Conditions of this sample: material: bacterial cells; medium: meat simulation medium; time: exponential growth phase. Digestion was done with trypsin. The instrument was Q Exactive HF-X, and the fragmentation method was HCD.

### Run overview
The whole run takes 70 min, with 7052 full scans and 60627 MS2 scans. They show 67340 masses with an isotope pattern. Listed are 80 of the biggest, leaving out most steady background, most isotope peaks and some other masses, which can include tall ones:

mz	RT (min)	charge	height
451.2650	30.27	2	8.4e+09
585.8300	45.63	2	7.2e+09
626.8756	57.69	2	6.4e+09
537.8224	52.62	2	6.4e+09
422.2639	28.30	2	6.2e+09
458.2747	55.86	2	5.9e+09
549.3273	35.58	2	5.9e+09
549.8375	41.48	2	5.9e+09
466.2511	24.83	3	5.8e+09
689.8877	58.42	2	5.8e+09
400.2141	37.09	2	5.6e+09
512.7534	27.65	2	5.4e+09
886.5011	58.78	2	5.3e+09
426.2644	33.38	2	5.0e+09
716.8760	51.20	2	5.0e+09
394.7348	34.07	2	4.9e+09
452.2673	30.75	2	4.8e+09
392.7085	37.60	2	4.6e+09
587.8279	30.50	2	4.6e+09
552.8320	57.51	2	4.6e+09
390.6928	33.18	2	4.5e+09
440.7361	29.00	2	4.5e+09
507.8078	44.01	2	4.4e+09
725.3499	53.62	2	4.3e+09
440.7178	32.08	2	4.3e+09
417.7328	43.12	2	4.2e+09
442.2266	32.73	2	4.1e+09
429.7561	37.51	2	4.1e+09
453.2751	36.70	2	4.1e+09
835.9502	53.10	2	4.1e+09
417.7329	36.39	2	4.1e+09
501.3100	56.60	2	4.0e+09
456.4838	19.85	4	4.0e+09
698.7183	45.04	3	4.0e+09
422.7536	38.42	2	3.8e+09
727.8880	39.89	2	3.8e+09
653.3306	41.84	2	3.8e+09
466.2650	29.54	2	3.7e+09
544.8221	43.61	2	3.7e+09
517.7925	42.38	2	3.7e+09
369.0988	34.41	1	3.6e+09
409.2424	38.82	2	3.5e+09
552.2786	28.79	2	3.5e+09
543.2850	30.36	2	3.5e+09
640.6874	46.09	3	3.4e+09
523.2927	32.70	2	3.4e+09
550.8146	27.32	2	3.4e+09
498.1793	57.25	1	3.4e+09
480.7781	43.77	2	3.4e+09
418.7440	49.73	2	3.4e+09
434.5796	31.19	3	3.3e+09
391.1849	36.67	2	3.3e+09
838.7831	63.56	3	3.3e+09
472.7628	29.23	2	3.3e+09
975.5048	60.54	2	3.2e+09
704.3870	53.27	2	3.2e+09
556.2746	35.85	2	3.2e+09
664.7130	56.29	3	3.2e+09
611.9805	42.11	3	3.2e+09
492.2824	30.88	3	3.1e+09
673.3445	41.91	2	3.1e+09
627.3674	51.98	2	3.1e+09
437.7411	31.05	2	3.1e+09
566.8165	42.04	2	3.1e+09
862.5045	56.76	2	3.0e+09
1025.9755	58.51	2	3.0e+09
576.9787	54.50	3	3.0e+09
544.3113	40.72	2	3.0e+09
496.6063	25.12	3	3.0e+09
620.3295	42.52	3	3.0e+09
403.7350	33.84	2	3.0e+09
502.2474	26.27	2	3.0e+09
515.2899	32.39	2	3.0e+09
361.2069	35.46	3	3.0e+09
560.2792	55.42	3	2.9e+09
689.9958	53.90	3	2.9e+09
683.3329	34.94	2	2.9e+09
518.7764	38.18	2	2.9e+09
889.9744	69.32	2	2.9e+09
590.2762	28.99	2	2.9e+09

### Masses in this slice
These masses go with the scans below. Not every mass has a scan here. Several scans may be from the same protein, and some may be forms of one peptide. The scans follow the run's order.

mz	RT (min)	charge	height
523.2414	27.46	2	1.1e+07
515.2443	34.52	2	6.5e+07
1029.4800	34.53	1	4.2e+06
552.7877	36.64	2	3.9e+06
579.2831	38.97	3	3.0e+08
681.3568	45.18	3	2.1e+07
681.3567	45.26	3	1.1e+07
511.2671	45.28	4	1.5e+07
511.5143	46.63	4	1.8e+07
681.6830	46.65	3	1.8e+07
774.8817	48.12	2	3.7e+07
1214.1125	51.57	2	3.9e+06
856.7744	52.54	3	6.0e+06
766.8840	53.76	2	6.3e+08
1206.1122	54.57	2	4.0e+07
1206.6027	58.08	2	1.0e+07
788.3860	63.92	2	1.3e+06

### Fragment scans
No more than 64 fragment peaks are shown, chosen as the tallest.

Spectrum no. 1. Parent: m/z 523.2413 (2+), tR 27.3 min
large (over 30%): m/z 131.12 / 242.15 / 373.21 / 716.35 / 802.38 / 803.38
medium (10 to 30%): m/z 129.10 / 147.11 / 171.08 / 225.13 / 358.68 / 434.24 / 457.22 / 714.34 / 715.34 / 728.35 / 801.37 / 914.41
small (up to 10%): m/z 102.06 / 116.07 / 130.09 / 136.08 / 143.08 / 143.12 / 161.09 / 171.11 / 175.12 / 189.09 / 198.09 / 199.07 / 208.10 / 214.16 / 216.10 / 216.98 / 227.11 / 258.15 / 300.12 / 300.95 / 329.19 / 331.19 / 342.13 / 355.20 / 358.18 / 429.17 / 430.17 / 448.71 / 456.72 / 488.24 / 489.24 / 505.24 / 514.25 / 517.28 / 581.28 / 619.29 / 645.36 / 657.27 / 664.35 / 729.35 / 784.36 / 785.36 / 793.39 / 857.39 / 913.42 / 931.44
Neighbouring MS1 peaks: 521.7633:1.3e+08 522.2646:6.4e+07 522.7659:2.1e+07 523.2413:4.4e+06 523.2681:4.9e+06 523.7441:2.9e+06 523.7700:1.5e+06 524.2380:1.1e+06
Peak assignments: 175.12 is y1; 434.24 is y4; 581.28 is y5; 728.35 is y6; 857.39 is y7; 189.09 is b2; 517.28 is y5-CH4SO; 664.35 is y6-CH4SO; 793.39 is y7-CH4SO; 171.08 is b2-H2O; 300.12 is b3-H2O; 161.09 is a2; 102.06 is imm(E)
Assignment: STEFM(ox)SATR (confidence 90%)
Protein: Large ribosomal subunit assembly factor BipA (typA, A0AB35FWT7)

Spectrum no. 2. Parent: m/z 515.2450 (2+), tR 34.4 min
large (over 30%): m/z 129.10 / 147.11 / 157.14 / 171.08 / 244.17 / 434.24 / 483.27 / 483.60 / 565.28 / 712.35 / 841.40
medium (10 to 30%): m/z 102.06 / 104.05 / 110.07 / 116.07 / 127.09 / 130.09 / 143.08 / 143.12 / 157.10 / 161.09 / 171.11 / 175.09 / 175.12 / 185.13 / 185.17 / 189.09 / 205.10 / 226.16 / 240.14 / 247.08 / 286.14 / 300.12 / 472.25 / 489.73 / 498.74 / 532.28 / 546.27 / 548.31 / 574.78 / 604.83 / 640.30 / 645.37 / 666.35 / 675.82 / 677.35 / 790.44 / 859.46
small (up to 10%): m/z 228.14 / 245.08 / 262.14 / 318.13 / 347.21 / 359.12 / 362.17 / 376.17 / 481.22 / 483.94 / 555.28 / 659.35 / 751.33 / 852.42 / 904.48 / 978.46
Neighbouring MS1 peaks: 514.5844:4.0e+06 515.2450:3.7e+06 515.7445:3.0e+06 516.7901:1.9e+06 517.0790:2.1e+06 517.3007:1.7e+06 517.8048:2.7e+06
Against scan 1, this peptide measures about 15.99 Da lighter. Shared peaks include that scan's b2, y1 and y4. Shifted by that mass: scan 1's y5 to 565.28, y6 to 712.35, y7 to 841.40.
Peak assignments: 175.12 is y1; 347.21 is y3; 434.24 is y4; 565.28 is y5; 712.35 is y6; 841.40 is y7; 189.09 is b2; 318.13 is b3; 171.08 is b2-H2O; 300.12 is b3-H2O; 161.09 is a2; 102.06 is imm(E); 104.05 is imm(M)
Assignment: STEFMSATR (confidence 99%)
Protein: Large ribosomal subunit assembly factor BipA (typA, A0AB35FWT7)

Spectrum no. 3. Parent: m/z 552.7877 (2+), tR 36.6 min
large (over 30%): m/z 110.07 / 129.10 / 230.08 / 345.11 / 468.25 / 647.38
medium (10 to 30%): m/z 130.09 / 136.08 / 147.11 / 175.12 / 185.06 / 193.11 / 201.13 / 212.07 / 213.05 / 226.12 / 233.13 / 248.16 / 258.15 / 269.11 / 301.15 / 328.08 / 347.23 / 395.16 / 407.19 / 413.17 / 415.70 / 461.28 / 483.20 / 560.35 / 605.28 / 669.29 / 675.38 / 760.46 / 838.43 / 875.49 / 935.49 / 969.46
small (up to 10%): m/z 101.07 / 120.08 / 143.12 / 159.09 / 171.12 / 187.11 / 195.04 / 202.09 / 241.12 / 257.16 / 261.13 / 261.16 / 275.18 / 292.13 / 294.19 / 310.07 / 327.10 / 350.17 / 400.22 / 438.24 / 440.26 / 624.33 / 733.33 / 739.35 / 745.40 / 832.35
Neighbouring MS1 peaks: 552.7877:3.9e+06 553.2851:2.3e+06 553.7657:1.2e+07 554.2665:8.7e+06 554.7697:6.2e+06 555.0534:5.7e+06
Peak assignments: 147.11 is y1; 248.16 is y2; 347.23 is y3; 461.28 is y4; 560.35 is y5; 647.38 is y6; 760.46 is y7; 875.49 is y8; 230.08 is b2; 345.11 is b3; 129.10 is y1-H2O; 130.09 is y1-NH3; 212.07 is b2-H2O; 213.05 is b2-NH3; 327.10 is b3-H2O; 328.08 is b3-NH3; 202.09 is a2; 301.15 is int SVN; 400.22 is int SVNV
Assignment: DNDISVNVTK (confidence 99%)
Protein: Large ribosomal subunit assembly factor BipA (typA, A0AB35FWT7)
Probable second peptide in the scan: HMVDWYQK/2 at m/z 553.77, with 269.11 is b2; 275.18 is y2; 438.24 is y3; 624.33 is y4; 669.29 is b5; 739.35 is y5; 832.35 is b6; 838.43 is y6; 969.46 is y7

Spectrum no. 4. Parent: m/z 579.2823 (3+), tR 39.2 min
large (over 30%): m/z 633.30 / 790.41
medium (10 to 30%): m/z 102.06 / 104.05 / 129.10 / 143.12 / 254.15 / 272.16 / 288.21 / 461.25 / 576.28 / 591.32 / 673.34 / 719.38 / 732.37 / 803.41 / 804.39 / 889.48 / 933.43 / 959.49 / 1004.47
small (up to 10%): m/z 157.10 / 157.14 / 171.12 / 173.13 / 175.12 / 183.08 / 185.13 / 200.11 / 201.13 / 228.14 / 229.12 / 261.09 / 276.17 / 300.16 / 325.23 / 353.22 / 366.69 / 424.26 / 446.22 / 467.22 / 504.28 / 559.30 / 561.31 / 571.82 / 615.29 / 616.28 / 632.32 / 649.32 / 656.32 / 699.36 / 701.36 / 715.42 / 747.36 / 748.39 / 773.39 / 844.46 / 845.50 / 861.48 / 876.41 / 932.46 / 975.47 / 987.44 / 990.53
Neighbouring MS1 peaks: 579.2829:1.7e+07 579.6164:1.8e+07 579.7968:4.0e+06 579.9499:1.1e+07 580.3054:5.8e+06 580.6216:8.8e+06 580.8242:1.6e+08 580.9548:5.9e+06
Peak assignments: 175.12 is y1; 276.17 is y2; 461.25 is y4; 576.28 is y5; 633.30 is y6; 732.37 is y7; 366.69 is y7++; 803.41 is y8; 932.46 is y9; 559.30 is b5; 673.34 is b6; 804.39 is b7; 933.43 is b8; 467.22 is b8++; 1004.47 is b9; 615.29 is y6-H2O; 616.28 is y6-NH3; 656.32 is b6-NH3; 987.44 is b9-NH3; 129.10 is int VG-CO; 143.12 is int AV-CO; 157.10 is int VG; 171.12 is int AV; 228.14 is int IN; 261.09 is int EM; 300.16 is int EAV; 102.06 is imm(E); 104.05 is imm(M)
Assignment: KGEMINMEAVGN(deam)GQTR (confidence 99%)
Protein: Large ribosomal subunit assembly factor BipA (typA, A0AB35FWT7)

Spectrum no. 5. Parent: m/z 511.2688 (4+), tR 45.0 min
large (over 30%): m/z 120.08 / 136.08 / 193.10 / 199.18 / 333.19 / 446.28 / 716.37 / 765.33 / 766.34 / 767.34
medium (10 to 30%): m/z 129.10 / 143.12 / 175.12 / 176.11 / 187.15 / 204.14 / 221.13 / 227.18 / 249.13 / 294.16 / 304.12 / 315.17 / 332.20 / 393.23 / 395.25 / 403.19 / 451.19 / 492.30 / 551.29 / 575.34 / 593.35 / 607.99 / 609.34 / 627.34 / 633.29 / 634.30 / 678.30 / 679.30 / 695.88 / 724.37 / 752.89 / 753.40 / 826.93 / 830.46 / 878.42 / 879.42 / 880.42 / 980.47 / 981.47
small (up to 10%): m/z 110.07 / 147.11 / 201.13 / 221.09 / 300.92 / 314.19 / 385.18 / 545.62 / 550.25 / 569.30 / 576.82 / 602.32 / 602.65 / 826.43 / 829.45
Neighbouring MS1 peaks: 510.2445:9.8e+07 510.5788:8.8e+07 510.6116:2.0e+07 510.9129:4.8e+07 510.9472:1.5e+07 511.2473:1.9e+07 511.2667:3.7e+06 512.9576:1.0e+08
Peak assignments: 175.12 is y1; 395.25 is y6++; 576.82 is y9++; 627.34 is y10++; 695.88 is y11++; 752.89 is y12++; 826.43 is y13++; 551.29 is y13+++; 607.99 is y15+++; 221.09 is b2; 634.30 is b6-H2O; 193.10 is a2; 110.07 is imm(H); 120.08 is imm(F); 136.08 is imm(Y); 753.40 is y12++ M+1; 826.93 is y13++ M+1
Assignment: GYGIFNHTYAEYRPVVR (confidence 99%)
Protein: Large ribosomal subunit assembly factor BipA (typA, A0AB35FWT7)

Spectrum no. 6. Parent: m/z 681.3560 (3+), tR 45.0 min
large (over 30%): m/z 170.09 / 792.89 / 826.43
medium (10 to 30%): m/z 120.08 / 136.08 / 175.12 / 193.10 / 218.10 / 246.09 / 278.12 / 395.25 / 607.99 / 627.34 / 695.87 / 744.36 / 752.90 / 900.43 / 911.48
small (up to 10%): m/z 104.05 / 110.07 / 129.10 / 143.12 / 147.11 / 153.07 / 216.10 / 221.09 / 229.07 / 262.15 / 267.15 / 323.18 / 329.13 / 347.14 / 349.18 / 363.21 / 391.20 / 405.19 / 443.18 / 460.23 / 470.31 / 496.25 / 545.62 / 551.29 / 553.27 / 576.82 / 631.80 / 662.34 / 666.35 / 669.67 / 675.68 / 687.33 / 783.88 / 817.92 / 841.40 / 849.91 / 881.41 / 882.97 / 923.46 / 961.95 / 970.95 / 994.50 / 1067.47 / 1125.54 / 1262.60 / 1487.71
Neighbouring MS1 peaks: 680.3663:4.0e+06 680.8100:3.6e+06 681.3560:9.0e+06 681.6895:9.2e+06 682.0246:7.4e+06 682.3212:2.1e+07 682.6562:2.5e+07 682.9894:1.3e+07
Same neutral mass as scan 5, at another charge and at about the same time. Shared peaks include that scan's y1, y6++, y9++, y10++, y11++, y12++, y13++ and y15+++.
Peak assignments: 175.12 is y1; 470.31 is y4; 395.25 is y6++; 576.82 is y9++; 627.34 is y10++; 695.87 is y11++; 752.90 is y12++; 826.43 is y13++; 882.97 is y14++; 911.48 is y15++; 607.99 is y15+++; 221.09 is b2; 278.12 is b3; 391.20 is b4; 817.92 is y13-NH3++; 193.10 is a2; 363.21 is a4; 675.68 is parent-NH3+++; 110.07 is imm(H); 120.08 is imm(F); 136.08 is imm(Y)
Assignment: GYGIFNHTYAEYRPVVR (confidence 99%)
Protein: Large ribosomal subunit assembly factor BipA (typA, A0AB35FWT7)
Probable second peptide in the scan: NMTNPPQHMAEQLGFSDK/3 at m/z 682.32, with 147.11 is y1; 246.09 is b2; 262.15 is y2; 347.14 is b3; 349.18 is y3; 496.25 is y4; 553.27 is y5; 666.35 is y6; 923.46 is y8; 994.50 is y9; 1125.54 is y10; 1262.60 is y11; 1487.71 is y13

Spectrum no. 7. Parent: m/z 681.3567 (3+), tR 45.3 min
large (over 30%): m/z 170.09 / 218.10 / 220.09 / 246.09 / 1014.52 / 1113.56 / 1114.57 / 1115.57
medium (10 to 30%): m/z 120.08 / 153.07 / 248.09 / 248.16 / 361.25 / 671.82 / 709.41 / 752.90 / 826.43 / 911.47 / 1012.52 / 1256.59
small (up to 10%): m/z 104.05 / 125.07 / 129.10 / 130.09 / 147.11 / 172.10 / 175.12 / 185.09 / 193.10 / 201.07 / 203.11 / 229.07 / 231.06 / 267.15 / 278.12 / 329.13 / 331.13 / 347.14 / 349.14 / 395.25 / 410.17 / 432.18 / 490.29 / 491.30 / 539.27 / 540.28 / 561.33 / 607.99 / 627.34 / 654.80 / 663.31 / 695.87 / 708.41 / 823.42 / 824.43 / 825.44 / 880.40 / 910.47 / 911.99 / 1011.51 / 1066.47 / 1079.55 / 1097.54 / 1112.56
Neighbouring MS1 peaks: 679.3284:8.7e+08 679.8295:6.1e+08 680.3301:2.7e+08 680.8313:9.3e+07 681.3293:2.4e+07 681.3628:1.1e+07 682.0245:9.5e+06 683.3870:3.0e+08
Same precursor as scan 6 and at about the same time. Shared peaks include that scan's b3, y1, y6++, y10++, y11++, y12++, y13++ and y15+++.
Peak assignments: 175.12 is y1; 395.25 is y6++; 627.34 is y10++; 695.87 is y11++; 752.90 is y12++; 826.43 is y13++; 607.99 is y15+++; 278.12 is b3; 193.10 is a2; 120.08 is imm(F)
Assignment: GYGIFNHTYAEYRPVVR (confidence 90%)
Protein: Large ribosomal subunit assembly factor BipA (typA, A0AB35FWT7)

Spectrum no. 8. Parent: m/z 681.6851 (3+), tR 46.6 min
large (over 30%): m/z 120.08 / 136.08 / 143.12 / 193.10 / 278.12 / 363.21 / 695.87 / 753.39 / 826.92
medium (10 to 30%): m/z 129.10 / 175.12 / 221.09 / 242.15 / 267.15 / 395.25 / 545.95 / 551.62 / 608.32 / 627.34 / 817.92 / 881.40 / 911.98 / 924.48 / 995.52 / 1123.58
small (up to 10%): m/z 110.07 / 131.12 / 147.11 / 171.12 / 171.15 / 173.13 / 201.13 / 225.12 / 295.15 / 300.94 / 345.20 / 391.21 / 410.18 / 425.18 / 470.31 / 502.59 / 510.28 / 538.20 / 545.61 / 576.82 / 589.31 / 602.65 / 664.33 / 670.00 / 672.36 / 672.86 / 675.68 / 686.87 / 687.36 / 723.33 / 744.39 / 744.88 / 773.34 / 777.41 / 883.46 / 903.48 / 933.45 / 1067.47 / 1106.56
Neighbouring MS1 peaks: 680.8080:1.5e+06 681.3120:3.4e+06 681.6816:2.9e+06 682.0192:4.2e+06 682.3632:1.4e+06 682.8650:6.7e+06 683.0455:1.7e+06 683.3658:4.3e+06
Relative to scan 7, the neutral mass is about 0.99 Da heavier. The peaks in common include that scan's b3, y1, y6++, y10++ and y11++. Shifted by that mass, divided by the ion's charge: scan 7's y12++ to 753.39, y13++ to 826.92, y15+++ to 608.32.
Peak assignments: 175.12 is y1; 470.31 is y4; 395.25 is y6++; 576.82 is y9++; 627.34 is y10++; 695.87 is y11++; 753.39 is y12++; 826.92 is y13++; 883.46 is y14++; 911.98 is y15++; 608.32 is y15+++; 221.09 is b2; 278.12 is b3; 391.21 is b4; 686.87 is y11-H2O++; 687.36 is y11-NH3++; 744.39 is y12-H2O++; 744.88 is y12-NH3++; 817.92 is y13-H2O++; 773.34 is b7-NH3; 193.10 is a2; 363.21 is a4; 675.68 is parent-H2O+++; 143.12 is int GI-CO; 171.12 is int GI; 110.07 is imm(H); 120.08 is imm(F); 136.08 is imm(Y)
Assignment: GYGIFN(deam)HTYAEYRPVVR (confidence 99%)
Protein: Large ribosomal subunit assembly factor BipA (typA, A0AB35FWT7)

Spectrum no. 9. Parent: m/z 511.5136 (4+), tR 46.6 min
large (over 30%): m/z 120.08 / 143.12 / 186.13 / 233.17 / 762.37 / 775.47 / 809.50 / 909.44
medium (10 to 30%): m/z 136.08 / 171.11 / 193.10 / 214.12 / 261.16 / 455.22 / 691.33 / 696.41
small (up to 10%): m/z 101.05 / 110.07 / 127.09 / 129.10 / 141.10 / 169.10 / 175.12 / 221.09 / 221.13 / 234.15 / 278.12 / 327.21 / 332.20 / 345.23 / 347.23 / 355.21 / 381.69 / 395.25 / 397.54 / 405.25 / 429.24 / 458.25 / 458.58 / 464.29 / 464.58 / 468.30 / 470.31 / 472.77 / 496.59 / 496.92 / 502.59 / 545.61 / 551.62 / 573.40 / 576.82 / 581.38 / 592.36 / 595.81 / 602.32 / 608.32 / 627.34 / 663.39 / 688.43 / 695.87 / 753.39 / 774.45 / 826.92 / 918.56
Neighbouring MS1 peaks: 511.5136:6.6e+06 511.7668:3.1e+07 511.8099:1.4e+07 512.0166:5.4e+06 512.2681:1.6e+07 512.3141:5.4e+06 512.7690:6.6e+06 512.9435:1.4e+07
Same neutral mass as scan 8, at another charge and at about the same time. Shared peaks include that scan's y4, y6++, y9++, y10++, y11++, y12++, y13++ and y15+++.
Peak assignments: 175.12 is y1; 470.31 is y4; 395.25 is y6++; 576.82 is y9++; 627.34 is y10++; 695.87 is y11++; 753.39 is y12++; 502.59 is y12+++; 826.92 is y13++; 551.62 is y13+++; 608.32 is y15+++; 221.09 is b2; 278.12 is b3; 193.10 is a2; 110.07 is imm(H); 120.08 is imm(F); 136.08 is imm(Y)
Assignment: GYGIFN(deam)HTYAEYRPVVR (confidence 98%)
Protein: Large ribosomal subunit assembly factor BipA (typA, A0AB35FWT7)

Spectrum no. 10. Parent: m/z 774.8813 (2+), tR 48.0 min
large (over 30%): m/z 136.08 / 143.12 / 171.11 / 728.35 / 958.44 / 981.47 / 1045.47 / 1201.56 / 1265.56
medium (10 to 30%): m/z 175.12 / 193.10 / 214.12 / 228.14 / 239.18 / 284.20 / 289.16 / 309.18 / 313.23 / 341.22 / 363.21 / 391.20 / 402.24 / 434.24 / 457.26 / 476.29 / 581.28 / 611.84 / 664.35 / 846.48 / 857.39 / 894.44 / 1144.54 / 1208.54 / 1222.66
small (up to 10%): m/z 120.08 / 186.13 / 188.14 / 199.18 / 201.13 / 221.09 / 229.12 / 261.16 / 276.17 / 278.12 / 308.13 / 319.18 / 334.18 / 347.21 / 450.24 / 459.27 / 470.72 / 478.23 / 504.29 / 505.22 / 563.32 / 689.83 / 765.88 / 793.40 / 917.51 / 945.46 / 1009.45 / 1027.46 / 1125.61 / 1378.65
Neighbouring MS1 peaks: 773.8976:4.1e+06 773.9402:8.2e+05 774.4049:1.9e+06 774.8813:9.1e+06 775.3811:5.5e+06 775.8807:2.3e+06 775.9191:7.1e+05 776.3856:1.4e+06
Relative to scan 1, the neutral mass is about 503.28 Da heavier. Recurring here: that scan's y1, y4, y5, y6 and y7.
Peak assignments: 175.12 is y1; 276.17 is y2; 347.21 is y3; 434.24 is y4; 581.28 is y5; 728.35 is y6; 857.39 is y7; 958.44 is y8; 1045.47 is y9; 1208.54 is y10; 1265.56 is y11; 1378.65 is y12; 689.83 is y12++; 171.11 is b2; 284.20 is b3; 341.22 is b4; 504.29 is b5; 664.35 is y6-CH4SO; 793.40 is y7-CH4SO; 894.44 is y8-CH4SO; 470.72 is y8-H2O++; 981.47 is y9-CH4SO; 1027.46 is y9-H2O; 1144.54 is y10-CH4SO; 1201.56 is y11-CH4SO; 143.12 is a2; 313.23 is a4; 476.29 is a5; 765.88 is parent-H2O++; 193.10 is int GY-CO; 221.09 is int GY; 308.13 is int GYS; 334.18 is int IGY; 120.08 is imm(F); 136.08 is imm(Y)
Assignment: GLIGYSTEFM(ox)SATR (confidence 99%)
Protein: Large ribosomal subunit assembly factor BipA (typA, A0AB35FWT7)

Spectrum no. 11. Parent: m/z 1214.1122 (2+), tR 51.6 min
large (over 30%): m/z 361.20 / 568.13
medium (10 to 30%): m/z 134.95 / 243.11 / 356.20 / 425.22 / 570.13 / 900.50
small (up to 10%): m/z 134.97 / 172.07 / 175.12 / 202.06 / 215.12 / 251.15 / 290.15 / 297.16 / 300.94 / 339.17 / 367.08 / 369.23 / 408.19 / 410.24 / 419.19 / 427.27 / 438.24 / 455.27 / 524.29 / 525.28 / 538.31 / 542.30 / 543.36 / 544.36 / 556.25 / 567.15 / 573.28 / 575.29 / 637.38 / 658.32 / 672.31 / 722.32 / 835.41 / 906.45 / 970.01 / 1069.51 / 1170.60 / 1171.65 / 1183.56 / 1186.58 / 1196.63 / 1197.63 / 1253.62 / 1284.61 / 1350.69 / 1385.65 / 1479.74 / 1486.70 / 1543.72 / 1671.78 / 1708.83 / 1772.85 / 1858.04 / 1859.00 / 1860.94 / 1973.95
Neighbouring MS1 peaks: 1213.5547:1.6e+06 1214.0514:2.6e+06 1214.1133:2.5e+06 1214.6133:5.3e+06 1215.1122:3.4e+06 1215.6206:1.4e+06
Peak assignments: 175.12 is y1; 290.15 is y2; 419.19 is y3; 575.29 is y5; 722.32 is y6; 835.41 is y7; 906.45 is y8; 1069.51 is y9; 1183.56 is y10; 1284.61 is y11; 1385.65 is y12; 1486.70 is y13; 1543.72 is y14; 1671.78 is y15; 1772.85 is y16; 172.07 is b2; 243.11 is b3; 356.20 is b4; 455.27 is b5; 542.30 is b6; 658.32 is y6-CH4SO; 1708.83 is y16-CH4SO; 339.17 is b4-NH3; 438.24 is b5-NH3; 524.29 is b6-H2O; 525.28 is b6-NH3; 637.38 is b7-H2O; 215.12 is a3; 427.27 is a5
Assignment: NGALVSITQGTTTNYAIM(ox)GVEDR (confidence 99%)
Protein: Large ribosomal subunit assembly factor BipA (typA, A0AB35FWT7)

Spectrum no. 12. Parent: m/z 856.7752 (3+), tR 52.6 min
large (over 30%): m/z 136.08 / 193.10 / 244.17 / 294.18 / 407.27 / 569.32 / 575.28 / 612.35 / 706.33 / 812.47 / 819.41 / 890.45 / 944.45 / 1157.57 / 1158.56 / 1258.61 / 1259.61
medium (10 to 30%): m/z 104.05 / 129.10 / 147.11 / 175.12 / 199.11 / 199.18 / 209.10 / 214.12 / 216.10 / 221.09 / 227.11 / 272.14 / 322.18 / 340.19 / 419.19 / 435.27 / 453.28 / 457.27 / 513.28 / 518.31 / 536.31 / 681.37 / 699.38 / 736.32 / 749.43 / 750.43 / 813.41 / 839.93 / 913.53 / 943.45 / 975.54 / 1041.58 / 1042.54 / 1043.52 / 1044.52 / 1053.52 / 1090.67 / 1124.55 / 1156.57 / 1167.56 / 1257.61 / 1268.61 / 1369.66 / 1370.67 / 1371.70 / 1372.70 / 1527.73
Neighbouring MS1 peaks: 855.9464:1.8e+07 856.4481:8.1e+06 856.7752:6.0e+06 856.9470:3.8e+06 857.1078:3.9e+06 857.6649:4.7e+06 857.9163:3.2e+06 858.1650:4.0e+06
Against scan 11, the neutral mass is about 141.09 Da heavier. Shared peaks include scan 11's y1, y3 and y5.
Peak assignments: 175.12 is y1; 419.19 is y3; 575.28 is y5; 706.33 is y6; 819.41 is y7; 890.45 is y8; 1053.52 is y9; 1167.56 is y10; 1268.61 is y11; 1369.66 is y12; 1527.73 is y14; 272.14 is b2; 513.28 is b5; 612.35 is b6; 699.38 is b7; 812.47 is b8; 913.53 is b9; 457.27 is b9++; 1041.58 is b10; 839.93 is b16++; 681.37 is b7-H2O; 104.05 is imm(M); 136.08 is imm(Y)
Assignment: RN(deam)GALVSITQGTTTNYAIMGVEDR (confidence 98%)
Protein: Large ribosomal subunit assembly factor BipA (typA, A0AB35FWT7)

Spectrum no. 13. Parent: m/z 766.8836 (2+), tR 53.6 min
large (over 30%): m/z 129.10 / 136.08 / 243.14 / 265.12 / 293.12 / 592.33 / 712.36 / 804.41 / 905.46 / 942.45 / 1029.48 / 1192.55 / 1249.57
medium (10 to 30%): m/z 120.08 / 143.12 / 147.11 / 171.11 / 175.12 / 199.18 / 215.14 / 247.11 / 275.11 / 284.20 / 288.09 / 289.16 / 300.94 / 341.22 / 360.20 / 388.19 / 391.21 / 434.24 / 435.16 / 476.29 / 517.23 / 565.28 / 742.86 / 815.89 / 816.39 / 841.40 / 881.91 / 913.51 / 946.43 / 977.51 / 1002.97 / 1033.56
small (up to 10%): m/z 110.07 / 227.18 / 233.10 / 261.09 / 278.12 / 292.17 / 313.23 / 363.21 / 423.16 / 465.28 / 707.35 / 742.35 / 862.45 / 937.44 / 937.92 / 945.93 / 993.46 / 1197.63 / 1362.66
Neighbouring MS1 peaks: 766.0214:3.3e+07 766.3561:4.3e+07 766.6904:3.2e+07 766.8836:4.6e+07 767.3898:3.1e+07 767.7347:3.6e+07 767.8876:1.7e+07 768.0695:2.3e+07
Against scan 10, this peptide measures about 16.00 Da lighter. Recurring here: that scan's b2, b3, b4, y1 and y4. Moved by the same mass: scan 10's y5 to 565.28, y6 to 712.36, y7 to 841.40, y8 to 942.45, y9 to 1029.48.
Peak assignments: 175.12 is y1; 434.24 is y4; 565.28 is y5; 712.36 is y6; 841.40 is y7; 942.45 is y8; 1029.48 is y9; 1192.55 is y10; 1249.57 is y11; 1362.66 is y12; 171.11 is b2; 284.20 is b3; 341.22 is b4; 143.12 is a2; 313.23 is a4; 120.08 is imm(F); 136.08 is imm(Y)
Assignment: GLIGYSTEFMSATR (confidence 99%)
Protein: Large ribosomal subunit assembly factor BipA (typA, A0AB35FWT7)

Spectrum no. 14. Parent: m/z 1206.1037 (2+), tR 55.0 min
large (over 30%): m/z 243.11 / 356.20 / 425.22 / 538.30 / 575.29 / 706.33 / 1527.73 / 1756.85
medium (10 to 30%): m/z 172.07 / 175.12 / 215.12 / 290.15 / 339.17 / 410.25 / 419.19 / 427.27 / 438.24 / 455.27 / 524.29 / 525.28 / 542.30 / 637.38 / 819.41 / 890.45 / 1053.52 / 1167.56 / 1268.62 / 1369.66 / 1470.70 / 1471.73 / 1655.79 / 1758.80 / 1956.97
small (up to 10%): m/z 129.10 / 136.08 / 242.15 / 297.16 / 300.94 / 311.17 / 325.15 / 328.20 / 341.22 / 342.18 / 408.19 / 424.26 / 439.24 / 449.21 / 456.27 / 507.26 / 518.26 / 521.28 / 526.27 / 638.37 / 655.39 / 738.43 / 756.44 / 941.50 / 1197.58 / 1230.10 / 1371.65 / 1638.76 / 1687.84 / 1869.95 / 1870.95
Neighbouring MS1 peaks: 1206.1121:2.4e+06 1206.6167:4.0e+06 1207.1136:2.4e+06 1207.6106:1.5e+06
Relative to scan 11, the neutral mass is about 16.02 Da lighter. Recurring here: scan 11's b3, b4, b5, b6, y1, y2, y3 and y5. Moved by the same mass: scan 11's y10 to 1167.56, y11 to 1268.62, y12 to 1369.66, y13 to 1470.70, y14 to 1527.73.
Peak assignments: 175.12 is y1; 290.15 is y2; 419.19 is y3; 518.26 is y4; 575.29 is y5; 706.33 is y6; 819.41 is y7; 890.45 is y8; 1053.52 is y9; 1167.56 is y10; 1268.62 is y11; 1369.66 is y12; 1470.70 is y13; 1527.73 is y14; 1655.79 is y15; 1756.85 is y16; 1956.97 is y18; 172.07 is b2; 243.11 is b3; 356.20 is b4; 455.27 is b5; 542.30 is b6; 655.39 is b7; 756.44 is b8; 1638.76 is y15-NH3; 339.17 is b4-NH3; 438.24 is b5-NH3; 524.29 is b6-H2O; 525.28 is b6-NH3; 637.38 is b7-H2O; 738.43 is b8-H2O; 215.12 is a3; 328.20 is a4; 427.27 is a5; 242.15 is int GAL; 341.22 is int GALV; 136.08 is imm(Y)
Assignment: NGALVSITQGTTTNYAIMGVEDR (confidence 90%)
Protein: Large ribosomal subunit assembly factor BipA (typA, A0AB35FWT7)

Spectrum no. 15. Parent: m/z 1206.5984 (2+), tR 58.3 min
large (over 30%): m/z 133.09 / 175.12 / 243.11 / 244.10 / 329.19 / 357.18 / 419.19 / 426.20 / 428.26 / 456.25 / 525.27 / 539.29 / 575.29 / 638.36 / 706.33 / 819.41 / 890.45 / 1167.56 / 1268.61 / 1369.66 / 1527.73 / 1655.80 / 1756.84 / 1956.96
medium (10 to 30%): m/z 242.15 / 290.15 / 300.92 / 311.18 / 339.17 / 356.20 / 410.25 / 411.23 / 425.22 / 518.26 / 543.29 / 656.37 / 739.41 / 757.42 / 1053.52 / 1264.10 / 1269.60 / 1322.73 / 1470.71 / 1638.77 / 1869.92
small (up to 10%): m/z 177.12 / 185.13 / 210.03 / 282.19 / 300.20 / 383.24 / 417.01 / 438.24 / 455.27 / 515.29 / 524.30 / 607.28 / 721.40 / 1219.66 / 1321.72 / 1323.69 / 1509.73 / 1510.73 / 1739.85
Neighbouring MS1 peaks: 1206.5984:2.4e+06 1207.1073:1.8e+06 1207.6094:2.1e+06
Compared with scan 14, this peptide measures about 0.99 Da heavier. Shared peaks include that scan's y10, y11, y12, y13, y14, y15, y16 and y18. Shifted by that mass: that scan's b3 to 244.10, b4 to 357.18, b5 to 456.25, b6 to 543.29, b7 to 656.37.
Peak assignments: 175.12 is y1; 290.15 is y2; 419.19 is y3; 518.26 is y4; 575.29 is y5; 706.33 is y6; 819.41 is y7; 890.45 is y8; 1053.52 is y9; 1167.56 is y10; 1268.61 is y11; 1369.66 is y12; 1470.71 is y13; 1527.73 is y14; 1655.80 is y15; 1756.84 is y16; 1869.92 is y17; 1956.96 is y18; 244.10 is b3; 357.18 is b4; 456.25 is b5; 543.29 is b6; 656.37 is b7; 757.42 is b8; 1509.73 is y14-H2O; 1638.77 is y15-NH3; 339.17 is b4-H2O; 438.24 is b5-H2O; 525.27 is b6-H2O; 638.36 is b7-H2O; 739.41 is b8-H2O; 329.19 is a4; 428.26 is a5; 515.29 is a6; 185.13 is int AL; 242.15 is int GAL; 282.19 is int LVS-H2O; 300.20 is int LVS; 1510.73 is y14-H2O M+1
Assignment: N(deam)GALVSITQGTTTNYAIMGVEDR (confidence 98%)
Protein: Large ribosomal subunit assembly factor BipA (typA, A0AB35FWT7)

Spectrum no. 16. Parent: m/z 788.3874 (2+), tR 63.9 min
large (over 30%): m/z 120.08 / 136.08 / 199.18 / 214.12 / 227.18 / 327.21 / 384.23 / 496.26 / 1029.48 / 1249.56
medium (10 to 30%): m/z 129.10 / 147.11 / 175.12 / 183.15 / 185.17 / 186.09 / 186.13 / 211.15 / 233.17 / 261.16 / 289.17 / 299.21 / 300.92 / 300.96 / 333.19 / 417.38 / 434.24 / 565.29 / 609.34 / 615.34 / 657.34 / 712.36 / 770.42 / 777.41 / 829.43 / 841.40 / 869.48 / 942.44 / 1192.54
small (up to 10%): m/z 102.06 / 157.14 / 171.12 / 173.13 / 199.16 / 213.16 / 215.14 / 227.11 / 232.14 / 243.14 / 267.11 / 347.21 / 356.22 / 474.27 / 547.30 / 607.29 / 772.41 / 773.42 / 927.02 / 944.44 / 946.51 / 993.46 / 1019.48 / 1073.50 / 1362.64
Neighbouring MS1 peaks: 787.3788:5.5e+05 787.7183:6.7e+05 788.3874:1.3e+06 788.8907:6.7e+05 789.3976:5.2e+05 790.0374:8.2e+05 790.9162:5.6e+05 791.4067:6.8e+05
Against scan 13, the neutral mass is about 43.01 Da heavier. Recurring here: scan 13's y5, y6, y7, y8, y9, y10, y11 and y12. Moved by the same mass: scan 13's b2 to 214.12, b3 to 327.21, b4 to 384.23.
Peak assignments: 175.12 is y1; 347.21 is y3; 434.24 is y4; 565.29 is y5; 712.36 is y6; 841.40 is y7; 942.44 is y8; 1029.48 is y9; 1192.54 is y10; 1249.56 is y11; 1362.64 is y12; 214.12 is b2; 327.21 is b3; 384.23 is b4; 547.30 is b5; 186.13 is a2; 299.21 is a3; 171.12 is int IG; 199.18 is int LI-CO; 227.18 is int LI; 102.06 is imm(E); 120.08 is imm(F); 136.08 is imm(Y)
Assignment: (carb)-GLIGYSTEFMSATR (confidence 90%)
Protein: Large ribosomal subunit assembly factor BipA (typA, A0AB35FWT7)

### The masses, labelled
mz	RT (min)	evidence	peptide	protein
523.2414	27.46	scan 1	STEFM(ox)SATR	typA
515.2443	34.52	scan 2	STEFMSATR	typA
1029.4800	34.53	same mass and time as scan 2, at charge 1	STEFMSATR	typA
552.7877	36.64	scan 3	DNDISVNVTK	typA
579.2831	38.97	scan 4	KGEMINMEAVGN(deam)GQTR	typA
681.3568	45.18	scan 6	GYGIFNHTYAEYRPVVR	typA
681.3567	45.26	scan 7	GYGIFNHTYAEYRPVVR	typA
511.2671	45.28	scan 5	GYGIFNHTYAEYRPVVR	typA
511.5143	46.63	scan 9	GYGIFN(deam)HTYAEYRPVVR	typA
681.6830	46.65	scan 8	GYGIFN(deam)HTYAEYRPVVR	typA
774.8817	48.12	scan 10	GLIGYSTEFM(ox)SATR	typA
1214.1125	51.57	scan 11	NGALVSITQGTTTNYAIM(ox)GVEDR	typA
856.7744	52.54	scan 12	RN(deam)GALVSITQGTTTNYAIMGVEDR	typA
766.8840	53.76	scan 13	GLIGYSTEFMSATR	typA
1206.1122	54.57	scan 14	NGALVSITQGTTTNYAIMGVEDR	typA
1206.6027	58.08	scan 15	N(deam)GALVSITQGTTTNYAIMGVEDR	typA
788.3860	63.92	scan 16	(carb)-GLIGYSTEFMSATR	typA

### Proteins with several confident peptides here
- Scans 1, 2, 3, 4, 5, 6, 7, 8, 9, 10, 11, 12, 13, 14, 15 and 16: 7 peptides of Large ribosomal subunit assembly factor BipA (typA, A0AB35FWT7). These scans cover residues 427-442, 451-481, 488-511 and 534-543 of its 613 residues.